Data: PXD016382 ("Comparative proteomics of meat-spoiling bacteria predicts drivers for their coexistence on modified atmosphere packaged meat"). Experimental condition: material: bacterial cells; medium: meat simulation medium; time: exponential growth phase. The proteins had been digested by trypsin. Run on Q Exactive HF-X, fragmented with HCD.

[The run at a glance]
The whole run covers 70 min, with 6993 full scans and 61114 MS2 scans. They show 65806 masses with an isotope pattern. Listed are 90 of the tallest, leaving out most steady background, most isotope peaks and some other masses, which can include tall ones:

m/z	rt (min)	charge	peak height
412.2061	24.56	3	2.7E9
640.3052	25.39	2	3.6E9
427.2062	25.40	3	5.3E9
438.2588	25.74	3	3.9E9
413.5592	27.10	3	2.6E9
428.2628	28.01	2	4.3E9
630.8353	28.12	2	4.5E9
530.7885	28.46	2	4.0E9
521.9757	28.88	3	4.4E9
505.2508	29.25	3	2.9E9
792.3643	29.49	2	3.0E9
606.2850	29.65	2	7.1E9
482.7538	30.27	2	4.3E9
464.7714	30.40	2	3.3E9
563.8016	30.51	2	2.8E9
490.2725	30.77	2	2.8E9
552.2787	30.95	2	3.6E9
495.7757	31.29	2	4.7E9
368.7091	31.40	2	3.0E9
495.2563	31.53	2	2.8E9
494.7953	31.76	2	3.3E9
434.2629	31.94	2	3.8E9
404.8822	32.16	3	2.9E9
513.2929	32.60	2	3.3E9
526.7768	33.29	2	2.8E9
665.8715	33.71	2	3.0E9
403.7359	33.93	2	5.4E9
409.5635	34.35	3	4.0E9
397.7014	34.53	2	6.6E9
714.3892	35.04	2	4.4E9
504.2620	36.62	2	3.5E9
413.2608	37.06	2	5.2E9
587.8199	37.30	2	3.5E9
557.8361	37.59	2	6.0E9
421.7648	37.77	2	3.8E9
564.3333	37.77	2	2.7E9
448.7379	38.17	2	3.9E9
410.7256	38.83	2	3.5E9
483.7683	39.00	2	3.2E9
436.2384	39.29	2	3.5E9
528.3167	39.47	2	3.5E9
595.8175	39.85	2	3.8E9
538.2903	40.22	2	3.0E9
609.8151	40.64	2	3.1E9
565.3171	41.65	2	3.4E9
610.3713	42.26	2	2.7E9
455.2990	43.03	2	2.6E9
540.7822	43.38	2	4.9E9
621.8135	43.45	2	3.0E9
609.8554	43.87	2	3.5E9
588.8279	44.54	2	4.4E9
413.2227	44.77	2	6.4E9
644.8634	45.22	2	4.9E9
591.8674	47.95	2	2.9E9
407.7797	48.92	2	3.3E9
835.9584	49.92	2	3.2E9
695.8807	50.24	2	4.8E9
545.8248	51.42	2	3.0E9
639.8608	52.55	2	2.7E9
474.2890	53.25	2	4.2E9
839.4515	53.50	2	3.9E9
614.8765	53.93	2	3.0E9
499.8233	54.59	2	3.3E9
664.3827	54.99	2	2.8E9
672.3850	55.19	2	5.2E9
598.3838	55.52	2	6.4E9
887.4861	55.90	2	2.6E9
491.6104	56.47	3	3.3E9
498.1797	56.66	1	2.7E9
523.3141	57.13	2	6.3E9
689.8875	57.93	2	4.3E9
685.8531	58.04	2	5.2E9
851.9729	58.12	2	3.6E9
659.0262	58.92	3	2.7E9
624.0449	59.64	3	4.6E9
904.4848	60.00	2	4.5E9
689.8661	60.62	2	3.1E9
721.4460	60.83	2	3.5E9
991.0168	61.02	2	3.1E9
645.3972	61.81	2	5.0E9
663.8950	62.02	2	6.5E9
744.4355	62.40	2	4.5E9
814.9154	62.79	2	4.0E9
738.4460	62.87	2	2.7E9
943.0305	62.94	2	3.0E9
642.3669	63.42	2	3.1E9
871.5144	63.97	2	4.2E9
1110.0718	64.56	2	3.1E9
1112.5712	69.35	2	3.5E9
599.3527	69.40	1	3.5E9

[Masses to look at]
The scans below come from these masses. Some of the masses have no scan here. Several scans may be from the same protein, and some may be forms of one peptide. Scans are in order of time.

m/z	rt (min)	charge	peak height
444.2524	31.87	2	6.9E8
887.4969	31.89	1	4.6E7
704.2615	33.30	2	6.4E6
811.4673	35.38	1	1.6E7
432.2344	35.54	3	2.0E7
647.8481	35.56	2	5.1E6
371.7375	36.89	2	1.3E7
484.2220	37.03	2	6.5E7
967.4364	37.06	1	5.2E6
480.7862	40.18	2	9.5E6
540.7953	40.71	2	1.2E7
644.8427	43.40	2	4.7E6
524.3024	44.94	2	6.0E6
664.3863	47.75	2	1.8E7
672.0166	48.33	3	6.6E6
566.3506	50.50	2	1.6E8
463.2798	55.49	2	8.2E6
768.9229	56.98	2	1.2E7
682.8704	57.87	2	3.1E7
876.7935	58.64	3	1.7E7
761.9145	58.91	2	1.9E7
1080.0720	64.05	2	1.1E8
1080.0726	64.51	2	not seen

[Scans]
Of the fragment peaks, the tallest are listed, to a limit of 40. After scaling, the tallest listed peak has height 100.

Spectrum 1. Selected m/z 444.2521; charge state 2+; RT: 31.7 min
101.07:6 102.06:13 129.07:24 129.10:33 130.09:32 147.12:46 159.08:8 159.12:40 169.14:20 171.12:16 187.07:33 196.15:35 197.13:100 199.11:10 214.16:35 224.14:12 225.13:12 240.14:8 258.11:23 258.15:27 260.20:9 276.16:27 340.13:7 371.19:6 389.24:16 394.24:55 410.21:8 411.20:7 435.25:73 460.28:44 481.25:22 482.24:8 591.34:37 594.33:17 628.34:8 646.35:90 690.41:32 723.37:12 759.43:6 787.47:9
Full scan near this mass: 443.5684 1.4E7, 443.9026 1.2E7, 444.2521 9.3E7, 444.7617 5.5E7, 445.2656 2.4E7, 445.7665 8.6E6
Candidate peptides: {"QIGEALEK": "confident"}
Explained peaks:
  101.07 a1
  102.06 imm E
  129.10 y1-H2O
  130.09 y1-NH3
  147.12 y1
  159.08 int. GE-CO
  171.12 int. IG
  187.07 int. GE
  214.16 a2
  224.14 b2-H2O
  225.13 b2-NH3
  258.11 int. GEA
  258.15 y2-H2O
  276.16 y2
  371.19 int. IGEA
  389.24 y3
  410.21 b4-H2O
  411.20 b4-NH3
  435.25 precursor-H2O^2
  460.28 y4
  481.25 b5-H2O
  482.24 b5-NH3
  594.33 b6-H2O
  628.34 y6-H2O
  646.35 y6
  723.37 b7-H2O
  759.43 y7

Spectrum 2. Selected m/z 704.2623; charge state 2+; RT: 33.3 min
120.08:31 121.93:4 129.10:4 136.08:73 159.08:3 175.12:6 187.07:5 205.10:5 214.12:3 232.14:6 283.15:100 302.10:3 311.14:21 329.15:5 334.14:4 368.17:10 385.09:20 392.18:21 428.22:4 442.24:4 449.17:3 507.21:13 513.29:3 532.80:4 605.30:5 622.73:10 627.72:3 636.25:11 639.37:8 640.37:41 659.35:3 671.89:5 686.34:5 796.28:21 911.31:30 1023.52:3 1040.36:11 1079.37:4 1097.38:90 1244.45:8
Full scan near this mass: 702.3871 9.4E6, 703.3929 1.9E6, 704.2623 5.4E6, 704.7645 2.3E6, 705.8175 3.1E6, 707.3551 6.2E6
Candidate peptides: {"YFGEDC(cam)EDC(cam)GR": "confident"}
Explained peaks:
  120.08 imm F
  136.08 imm Y
  159.08 int. GE-CO
  175.12 y1
  187.07 int. GE
  205.10 int. FG
  232.14 y2
  283.15 a2
  302.10 int. GED
  311.14 b2
  334.14 int. FGE
  368.17 b3
  392.18 y3
  449.17 int. FGED
  507.21 y4
  622.73 y10^2
  636.25 y5
  796.28 y6
  911.31 y7
  1040.36 y8
  1079.37 y9-H2O
  1097.38 y9
  1244.45 y10

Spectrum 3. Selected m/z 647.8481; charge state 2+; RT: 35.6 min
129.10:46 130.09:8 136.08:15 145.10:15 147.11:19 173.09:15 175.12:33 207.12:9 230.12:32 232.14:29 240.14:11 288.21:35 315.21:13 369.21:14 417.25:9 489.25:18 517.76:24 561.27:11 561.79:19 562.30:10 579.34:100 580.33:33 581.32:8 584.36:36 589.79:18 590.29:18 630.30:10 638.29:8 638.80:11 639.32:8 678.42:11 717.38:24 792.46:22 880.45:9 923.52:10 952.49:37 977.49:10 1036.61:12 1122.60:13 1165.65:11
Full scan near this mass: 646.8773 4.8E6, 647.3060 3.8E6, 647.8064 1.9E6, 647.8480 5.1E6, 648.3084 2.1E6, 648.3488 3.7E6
Candidate peptides: {"TAGLC(cam)NVPIGHR": "confident"}
Explained peaks:
  145.10 a2
  173.09 b2
  175.12 y1
  230.12 b3
  369.21 y3
  579.34 y5
  678.42 y6
  792.46 y7
  952.49 y8
  1122.60 y10

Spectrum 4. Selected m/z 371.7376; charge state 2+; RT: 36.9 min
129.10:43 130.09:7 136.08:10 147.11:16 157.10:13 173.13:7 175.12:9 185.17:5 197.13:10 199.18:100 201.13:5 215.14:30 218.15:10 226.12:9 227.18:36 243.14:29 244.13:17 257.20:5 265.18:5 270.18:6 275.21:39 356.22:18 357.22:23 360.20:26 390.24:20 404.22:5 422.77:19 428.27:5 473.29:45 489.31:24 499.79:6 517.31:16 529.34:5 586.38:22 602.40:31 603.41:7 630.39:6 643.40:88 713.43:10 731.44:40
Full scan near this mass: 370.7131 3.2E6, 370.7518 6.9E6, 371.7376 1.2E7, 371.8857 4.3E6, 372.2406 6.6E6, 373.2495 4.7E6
Candidate peptides: {"VGLLNAR": "confident"}
Explained peaks:
  129.10 a2
  157.10 b2
  175.12 y1
  270.18 b3
  360.20 y3
  473.29 y4
  586.38 y5
  643.40 y6

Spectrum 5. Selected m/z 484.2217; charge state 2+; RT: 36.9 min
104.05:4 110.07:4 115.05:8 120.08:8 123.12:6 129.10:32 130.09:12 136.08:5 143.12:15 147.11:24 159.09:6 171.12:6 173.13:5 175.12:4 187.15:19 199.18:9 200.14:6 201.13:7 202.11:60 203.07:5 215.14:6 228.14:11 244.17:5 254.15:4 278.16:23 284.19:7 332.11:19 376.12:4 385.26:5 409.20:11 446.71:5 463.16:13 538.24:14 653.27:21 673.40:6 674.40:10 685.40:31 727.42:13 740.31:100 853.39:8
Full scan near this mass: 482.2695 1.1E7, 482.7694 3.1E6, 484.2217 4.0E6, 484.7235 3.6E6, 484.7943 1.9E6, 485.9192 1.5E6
Candidate peptides: {"GGLSDEMMK": "confident"}
Explained peaks:
  104.05 imm M
  115.05 b2
  129.10 y1-H2O
  130.09 y1-NH3
  143.12 int. GL-CO
  147.11 y1
  171.12 int. GL
  173.13 int. LS-CO
  200.14 a3
  201.13 int. LS
  203.07 int. SD
  228.14 b3
  278.16 y2
  332.11 int. SDE
  376.12 int. DEM
  409.20 y3
  446.71 y8-H2O^2
  463.16 int. SDEM
  538.24 y4
  653.27 y5
  740.31 y6
  853.39 y7

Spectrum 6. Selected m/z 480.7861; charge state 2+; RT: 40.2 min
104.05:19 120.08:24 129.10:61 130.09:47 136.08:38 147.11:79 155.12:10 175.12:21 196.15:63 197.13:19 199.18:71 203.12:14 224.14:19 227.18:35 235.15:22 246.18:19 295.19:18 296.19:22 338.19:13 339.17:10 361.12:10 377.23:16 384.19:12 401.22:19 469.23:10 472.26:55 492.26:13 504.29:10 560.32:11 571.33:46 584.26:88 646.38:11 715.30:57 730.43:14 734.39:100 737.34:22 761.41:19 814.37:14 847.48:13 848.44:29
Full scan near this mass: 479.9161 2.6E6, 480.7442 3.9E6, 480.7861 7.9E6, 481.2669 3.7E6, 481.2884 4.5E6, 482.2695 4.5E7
Candidate peptides: {"LLYVAPER": "confident"}
Explained peaks:
  136.08 imm Y
  175.12 y1
  199.18 a2
  227.18 b2
  384.19 y3-NH3
  401.22 y3
  472.26 y4
  571.33 y5
  734.39 y6
  847.48 y7

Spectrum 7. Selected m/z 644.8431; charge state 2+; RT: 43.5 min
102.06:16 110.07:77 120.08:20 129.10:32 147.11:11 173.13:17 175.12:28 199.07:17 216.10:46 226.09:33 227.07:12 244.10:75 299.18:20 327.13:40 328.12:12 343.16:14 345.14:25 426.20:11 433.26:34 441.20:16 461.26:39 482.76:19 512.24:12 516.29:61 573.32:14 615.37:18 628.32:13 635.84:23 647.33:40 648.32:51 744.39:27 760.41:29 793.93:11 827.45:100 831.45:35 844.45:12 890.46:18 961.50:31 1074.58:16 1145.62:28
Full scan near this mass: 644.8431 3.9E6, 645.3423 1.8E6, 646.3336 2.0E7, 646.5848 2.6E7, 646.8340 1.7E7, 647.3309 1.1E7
Candidate peptides: {"QDTLAIMPTGGGK": "confident"}
Explained peaks:
  129.10 y1-H2O
  147.11 y1
  216.10 a2
  226.09 b2-H2O
  227.07 b2-NH3
  244.10 b2
  327.13 b3-H2O
  328.12 b3-NH3
  345.14 b3
  441.20 b4-NH3
  512.24 b5-NH3
  516.29 y6
  635.84 precursor-H2O^2
  647.33 y7
  760.41 y8
  831.45 y9

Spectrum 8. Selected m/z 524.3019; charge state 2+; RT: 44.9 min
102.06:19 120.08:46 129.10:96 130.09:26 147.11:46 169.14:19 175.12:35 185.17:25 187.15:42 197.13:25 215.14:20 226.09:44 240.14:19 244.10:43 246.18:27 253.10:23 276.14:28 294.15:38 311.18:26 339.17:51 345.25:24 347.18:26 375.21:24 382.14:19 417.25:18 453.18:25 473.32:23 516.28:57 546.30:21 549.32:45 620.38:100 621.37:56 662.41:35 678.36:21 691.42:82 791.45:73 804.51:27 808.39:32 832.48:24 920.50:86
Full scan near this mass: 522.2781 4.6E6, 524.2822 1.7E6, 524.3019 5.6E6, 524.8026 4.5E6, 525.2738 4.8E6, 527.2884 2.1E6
Candidate peptides: {"ENLAFQVVK": "confident"}
Explained peaks:
  102.06 a1
  120.08 imm F
  129.10 y1-H2O
  130.09 y1-NH3
  147.11 y1
  226.09 b2-H2O
  244.10 b2
  246.18 y2
  339.17 b3-H2O
  345.25 y3
  347.18 int. AFQ
  375.21 int. FQV
  473.32 y4
  620.38 y5
  691.42 y6
  804.51 y7

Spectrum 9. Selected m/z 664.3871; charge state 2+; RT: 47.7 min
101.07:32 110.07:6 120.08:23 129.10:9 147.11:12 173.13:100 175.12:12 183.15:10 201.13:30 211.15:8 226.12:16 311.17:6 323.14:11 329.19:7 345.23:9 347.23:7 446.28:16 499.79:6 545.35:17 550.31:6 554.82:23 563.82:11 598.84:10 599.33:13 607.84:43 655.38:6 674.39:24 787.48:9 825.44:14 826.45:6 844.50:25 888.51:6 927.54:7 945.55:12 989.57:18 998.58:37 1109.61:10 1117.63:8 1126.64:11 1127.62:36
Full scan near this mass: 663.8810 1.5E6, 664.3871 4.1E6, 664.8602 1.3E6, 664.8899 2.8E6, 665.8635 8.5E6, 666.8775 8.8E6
Candidate peptides: {"LPQTDAELLTVK": "confident"}
Explained peaks:
  101.07 imm Q
  129.10 y1-H2O
  147.11 y1
  183.15 a2
  211.15 b2
  347.23 y3
  550.31 y10-H2O^2
  598.84 y11-H2O^2
  599.33 y11-NH3^2
  607.84 y11^2
  655.38 precursor-H2O^2
  888.51 y8
  989.57 y9
  1117.63 y10

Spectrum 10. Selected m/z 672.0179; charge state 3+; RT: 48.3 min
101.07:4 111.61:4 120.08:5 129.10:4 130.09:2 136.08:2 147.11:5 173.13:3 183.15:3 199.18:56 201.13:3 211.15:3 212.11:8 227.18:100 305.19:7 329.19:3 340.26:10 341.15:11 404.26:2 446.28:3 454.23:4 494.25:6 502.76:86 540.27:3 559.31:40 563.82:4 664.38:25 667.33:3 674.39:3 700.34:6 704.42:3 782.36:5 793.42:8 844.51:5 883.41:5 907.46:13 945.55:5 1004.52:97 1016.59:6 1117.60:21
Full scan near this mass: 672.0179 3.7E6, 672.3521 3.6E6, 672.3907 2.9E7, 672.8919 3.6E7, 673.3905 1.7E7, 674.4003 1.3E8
Candidate peptides: {"IPLSHGVLGQETN(deam)GAGGMFK": "probable"}
Explained peaks:
  101.07 imm Q
  120.08 imm F
  129.10 y1-H2O
  130.09 y1-NH3
  147.11 y1
  183.15 a2
  211.15 b2
  667.33 y7
  704.42 b7
  782.36 y8
  883.41 y9

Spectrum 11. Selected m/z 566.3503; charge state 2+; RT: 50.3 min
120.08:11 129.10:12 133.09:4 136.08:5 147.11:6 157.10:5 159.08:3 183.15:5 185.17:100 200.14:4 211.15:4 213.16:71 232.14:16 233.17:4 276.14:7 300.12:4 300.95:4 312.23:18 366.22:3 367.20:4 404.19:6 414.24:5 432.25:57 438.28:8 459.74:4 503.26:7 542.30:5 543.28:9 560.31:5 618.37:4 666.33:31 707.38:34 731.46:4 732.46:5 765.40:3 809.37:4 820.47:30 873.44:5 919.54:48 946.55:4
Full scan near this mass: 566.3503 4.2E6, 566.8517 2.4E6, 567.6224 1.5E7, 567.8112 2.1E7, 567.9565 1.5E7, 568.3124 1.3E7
Candidate peptides: {"VIVLFQPSTK": "confident"}
Explained peaks:
  120.08 imm F
  129.10 y1-H2O
  147.11 y1
  185.17 a2
  213.16 b2
  276.14 int. FQ
  312.23 b3
  414.24 y4-H2O
  432.25 y4
  542.30 y5-H2O
  543.28 y5-NH3
  560.31 y5
  707.38 y6
  820.47 y7
  919.54 y8

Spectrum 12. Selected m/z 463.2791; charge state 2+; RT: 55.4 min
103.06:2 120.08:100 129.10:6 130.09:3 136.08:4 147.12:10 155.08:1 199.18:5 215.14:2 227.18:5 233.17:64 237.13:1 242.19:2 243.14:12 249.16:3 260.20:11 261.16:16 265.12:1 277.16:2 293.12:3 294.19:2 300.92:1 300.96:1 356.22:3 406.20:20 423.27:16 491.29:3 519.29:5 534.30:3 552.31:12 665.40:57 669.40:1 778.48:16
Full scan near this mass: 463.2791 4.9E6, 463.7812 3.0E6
Candidate peptides: {"FLLEYLK": "confident"}
Explained peaks:
  120.08 imm F
  129.10 y1-H2O
  130.09 y1-NH3
  136.08 imm Y
  147.12 y1
  199.18 int. LL-CO
  215.14 int. LE-CO
  227.18 int. LL
  233.17 a2
  242.19 y2-H2O
  243.14 int. LE
  249.16 int. YL-CO
  260.20 y2
  261.16 b2
  265.12 int. EY-CO
  277.16 int. YL
  293.12 int. EY
  356.22 int. LLE
  406.20 int. LEY
  423.27 y3
  519.29 int. LLEY
  534.30 y4-H2O
  552.31 y4
  665.40 y5
  778.48 y6

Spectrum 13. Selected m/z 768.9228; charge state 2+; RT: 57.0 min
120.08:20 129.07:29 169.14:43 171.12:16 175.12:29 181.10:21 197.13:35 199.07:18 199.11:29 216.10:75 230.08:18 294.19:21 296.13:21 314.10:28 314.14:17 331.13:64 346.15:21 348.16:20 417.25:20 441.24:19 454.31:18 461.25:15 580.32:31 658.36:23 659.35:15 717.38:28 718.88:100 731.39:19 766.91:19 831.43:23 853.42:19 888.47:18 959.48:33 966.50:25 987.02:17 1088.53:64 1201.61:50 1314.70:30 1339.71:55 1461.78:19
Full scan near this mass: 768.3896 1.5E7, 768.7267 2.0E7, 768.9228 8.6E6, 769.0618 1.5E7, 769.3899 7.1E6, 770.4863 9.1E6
Candidate peptides: {"VPPYIIFSDESLR picked at isotope +1": "confident"}
Explained peaks:
  120.08 imm F
  169.14 a2
  175.12 y1
  197.13 b2
  294.19 b3
  718.88 y12^2
  853.42 y7
  966.50 y8
  1339.71 y11

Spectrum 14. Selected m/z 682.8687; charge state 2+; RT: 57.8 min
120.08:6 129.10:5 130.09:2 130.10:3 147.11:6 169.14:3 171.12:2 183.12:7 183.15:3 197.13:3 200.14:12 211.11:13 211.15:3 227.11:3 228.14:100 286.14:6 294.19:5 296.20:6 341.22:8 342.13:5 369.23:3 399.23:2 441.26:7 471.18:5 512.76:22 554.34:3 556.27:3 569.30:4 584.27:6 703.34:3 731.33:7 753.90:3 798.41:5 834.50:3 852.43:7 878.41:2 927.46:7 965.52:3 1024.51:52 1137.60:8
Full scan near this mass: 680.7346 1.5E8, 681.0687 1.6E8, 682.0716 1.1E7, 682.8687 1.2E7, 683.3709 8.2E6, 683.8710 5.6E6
Candidate peptides: {"LNLPEDELFFK": "confident"}
Explained peaks:
  120.08 imm F
  129.10 y1-H2O
  130.09 y1-NH3
  147.11 y1
  183.15 int. LP-CO
  200.14 a2
  211.11 b2-NH3
  211.15 int. LP
  227.11 int. PE
  228.14 b2
  294.19 y2
  341.22 b3
  342.13 int. PED
  441.26 y3
  471.18 int. PEDE
  512.76 y8^2
  554.34 y4
  569.30 y9^2
  584.27 int. PEDEL
  731.33 int. PEDELF
  798.41 y6
  927.46 y7
  1024.51 y8
  1137.60 y9

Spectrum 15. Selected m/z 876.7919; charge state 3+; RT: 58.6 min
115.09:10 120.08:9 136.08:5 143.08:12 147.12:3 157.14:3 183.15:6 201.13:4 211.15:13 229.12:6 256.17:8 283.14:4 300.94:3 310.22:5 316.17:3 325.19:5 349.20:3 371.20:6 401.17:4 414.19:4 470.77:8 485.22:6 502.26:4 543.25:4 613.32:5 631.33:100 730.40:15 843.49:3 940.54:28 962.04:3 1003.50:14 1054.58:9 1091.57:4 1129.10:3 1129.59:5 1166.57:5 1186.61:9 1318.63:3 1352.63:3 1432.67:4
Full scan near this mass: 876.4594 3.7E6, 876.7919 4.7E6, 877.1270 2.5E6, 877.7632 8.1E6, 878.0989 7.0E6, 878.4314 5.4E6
Candidate peptides: {"AAIDGDYGAALHAFTVNPLVPGGAMAK picked at isotope +1": "probable"}
Explained peaks:
  115.09 a2
  120.08 imm F
  136.08 imm Y
  143.08 b2
  147.12 y1
  183.15 int. PL-CO
  201.13 y2-NH3
  211.15 int. PL
  229.12 int. ID
  256.17 b3
  283.14 int. PGGA
  310.22 int. PLV
  316.17 y7^2
  325.19 int. NPL
  349.20 y3
  371.20 b4
  401.17 int. IDGD
  414.19 int. PGGAM
  470.77 y10^2
  485.22 int. PGGAMA
  543.25 b6
  631.33 y7
  730.40 y8
  843.49 y9
  940.54 y10
  1054.58 y11
  1091.57 y22-H2O^2
  1129.10 y23^2
  1186.61 y24^2

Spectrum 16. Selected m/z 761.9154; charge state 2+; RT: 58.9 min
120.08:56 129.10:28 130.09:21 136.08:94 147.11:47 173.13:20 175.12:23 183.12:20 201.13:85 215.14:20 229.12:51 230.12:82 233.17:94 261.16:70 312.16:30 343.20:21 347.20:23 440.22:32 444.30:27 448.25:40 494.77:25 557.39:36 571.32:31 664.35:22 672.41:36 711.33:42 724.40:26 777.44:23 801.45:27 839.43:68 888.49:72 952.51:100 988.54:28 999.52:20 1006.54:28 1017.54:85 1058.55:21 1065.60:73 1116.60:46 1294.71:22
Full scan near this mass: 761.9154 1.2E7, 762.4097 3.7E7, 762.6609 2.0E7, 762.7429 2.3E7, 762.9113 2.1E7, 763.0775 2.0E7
Candidate peptides: {"EVTQLIDYLTAEK": "confident"}
Explained peaks:
  129.10 y1-H2O
  130.09 y1-NH3
  136.08 imm Y
  147.11 y1
  201.13 a2
  215.14 int. LT
  229.12 b2
  230.12 int. TQ
  312.16 b3-H2O
  343.20 int. TQL
  347.20 y3
  440.22 b4-H2O
  448.25 y4
  571.32 b5
  724.40 y6
  839.43 y7
  952.51 y8
  1058.55 b9-NH3
  1065.60 y9
  1294.71 y11
Probable second peptide in the scan: IGDIGHAIQTYVESEDLAVVR/3 at m/z 762.41, with y1 175.12, y4 444.30, y5 557.39, b7 664.35, y6 672.41, b8 777.44, y7 801.45, y8 888.49, b10 1006.54, y9 1017.54, y10 1116.60

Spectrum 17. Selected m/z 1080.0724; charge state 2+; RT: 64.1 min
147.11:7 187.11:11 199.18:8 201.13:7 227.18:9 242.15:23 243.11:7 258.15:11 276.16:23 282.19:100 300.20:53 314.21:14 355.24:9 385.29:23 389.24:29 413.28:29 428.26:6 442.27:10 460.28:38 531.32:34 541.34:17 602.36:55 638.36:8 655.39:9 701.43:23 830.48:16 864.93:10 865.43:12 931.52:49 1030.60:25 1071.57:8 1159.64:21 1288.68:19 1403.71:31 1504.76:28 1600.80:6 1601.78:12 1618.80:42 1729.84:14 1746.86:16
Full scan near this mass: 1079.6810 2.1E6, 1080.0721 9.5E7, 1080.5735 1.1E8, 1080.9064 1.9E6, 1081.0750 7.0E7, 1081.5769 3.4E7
Candidate peptides: {"VSLLQNTDEEVTEVAAAIEK": "confident"}
Explained peaks:
  147.11 y1
  187.11 b2
  199.18 int. LL-CO
  201.13 int. SL
  227.18 int. LL
  242.15 int. LQ
  243.11 int. QN
  258.15 y2-H2O
  276.16 y2
  282.19 b3-H2O
  300.20 b3
  314.21 int. SLL
  355.24 int. LLQ
  385.29 a4
  389.24 y3
  413.28 b4
  442.27 y4-H2O
  460.28 y4
  531.32 y5
  541.34 b5
  602.36 y6
  638.36 b6-NH3
  655.39 b6
  701.43 y7
  830.48 y8
  864.93 y16-H2O^2
  865.43 y16-NH3^2
  931.52 y9
  1030.60 y10
  1071.57 precursor-NH3^2
  1159.64 y11
  1288.68 y12
  1403.71 y13
  1504.76 y14
  1600.80 y15-H2O
  1601.78 y15-NH3
  1618.80 y15
  1729.84 y16-NH3
  1746.86 y16

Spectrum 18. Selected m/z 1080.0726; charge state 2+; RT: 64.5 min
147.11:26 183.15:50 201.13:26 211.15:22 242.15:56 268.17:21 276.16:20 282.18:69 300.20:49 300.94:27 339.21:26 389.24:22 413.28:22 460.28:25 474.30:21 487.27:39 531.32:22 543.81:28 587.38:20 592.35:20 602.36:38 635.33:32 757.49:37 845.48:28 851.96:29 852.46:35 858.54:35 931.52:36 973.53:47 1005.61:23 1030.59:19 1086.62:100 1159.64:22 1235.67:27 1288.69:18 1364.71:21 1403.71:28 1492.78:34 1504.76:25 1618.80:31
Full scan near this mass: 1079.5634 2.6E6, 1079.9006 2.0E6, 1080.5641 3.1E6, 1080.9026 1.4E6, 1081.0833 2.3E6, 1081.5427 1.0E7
The same precursor as scan 17 and at about the same time. The peaks in common include that scan's y6, y9, y10, y11, y12, y13, y14 and y15.
Candidate peptides: {"VSLLQNTDEEVTEVAAAIEK": "confident"}
Explained peaks:
  147.11 y1
  242.15 int. VAA
  276.16 y2
  282.18 b3-H2O
  300.20 b3
  389.24 y3
  413.28 b4
  460.28 y4
  531.32 y5
  602.36 y6
  931.52 y9
  1030.59 y10
  1159.64 y11
  1288.69 y12
  1403.71 y13
  1504.76 y14
  1618.80 y15

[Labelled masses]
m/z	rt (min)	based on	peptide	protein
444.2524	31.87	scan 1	QIGEALEK	yhbY
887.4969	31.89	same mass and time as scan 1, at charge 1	QIGEALEK	yhbY
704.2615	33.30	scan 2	YFGEDC(cam)EDC(cam)GR	recQ
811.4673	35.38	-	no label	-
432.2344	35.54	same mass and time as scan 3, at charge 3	TAGLC(cam)NVPIGHR	6-phospho-beta-glucosidase (A0A2R8A363)
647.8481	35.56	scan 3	TAGLC(cam)NVPIGHR	6-phospho-beta-glucosidase (A0A2R8A363)
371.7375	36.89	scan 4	VGLLNAR	6-phospho-beta-glucosidase (A0A2R8A363)
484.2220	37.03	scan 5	GGLSDEMMK	yhbY
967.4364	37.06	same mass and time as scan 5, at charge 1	GGLSDEMMK	yhbY
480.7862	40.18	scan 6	LLYVAPER	recQ
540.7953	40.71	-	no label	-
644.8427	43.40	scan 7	QDTLAIMPTGGGK	recQ
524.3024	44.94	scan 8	ENLAFQVVK	recQ
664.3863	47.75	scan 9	LPQTDAELLTVK	recQ
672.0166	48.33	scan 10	IPLSHGVLGQETN(deam)GAGGMFK	6-phospho-beta-glucosidase (A0A2R8A363)
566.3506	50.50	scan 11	VIVLFQPSTK	yhbY
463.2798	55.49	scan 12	FLLEYLK	recQ
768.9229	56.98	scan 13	VPPYIIFSDESLR picked at isotope +1	recQ
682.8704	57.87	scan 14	LNLPEDELFFK	6-phospho-beta-glucosidase (A0A2R8A363)
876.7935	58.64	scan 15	AAIDGDYGAALHAFTVNPLVPGGAMAK picked at isotope +1	6-phospho-beta-glucosidase (A0A2R8A363)
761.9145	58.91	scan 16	EVTQLIDYLTAEK	recQ
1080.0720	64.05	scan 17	VSLLQNTDEEVTEVAAAIEK	yhbY
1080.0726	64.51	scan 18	VSLLQNTDEEVTEVAAAIEK	yhbY

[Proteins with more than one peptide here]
- Scans 1, 5, 11, 17 and 18: 4 peptides of Ribosome assembly RNA-binding protein YhbY (yhbY, A0A2R8A1C4). These scans cover residues 27-43, 49-68 and 81-90 of its 106 residues.
- Scans 2, 6, 7, 8, 9, 12, 13 and 16: 8 peptides of DNA helicase RecQ (recQ, A0A7Z8G3H6). These scans cover residues 33-45, 110-117, 204-212, 219-225, 382-392, 461-473, 535-547 and 553-564 of its 590 residues.
- Scans 3, 4, 10, 14 and 15: 5 peptides of 6-phospho-beta-glucosidase (CKN69_06960, A0A2R8A363). These scans cover residues 91-97, 103-122, 169-180, 187-197 and 396-422 of its 464 residues.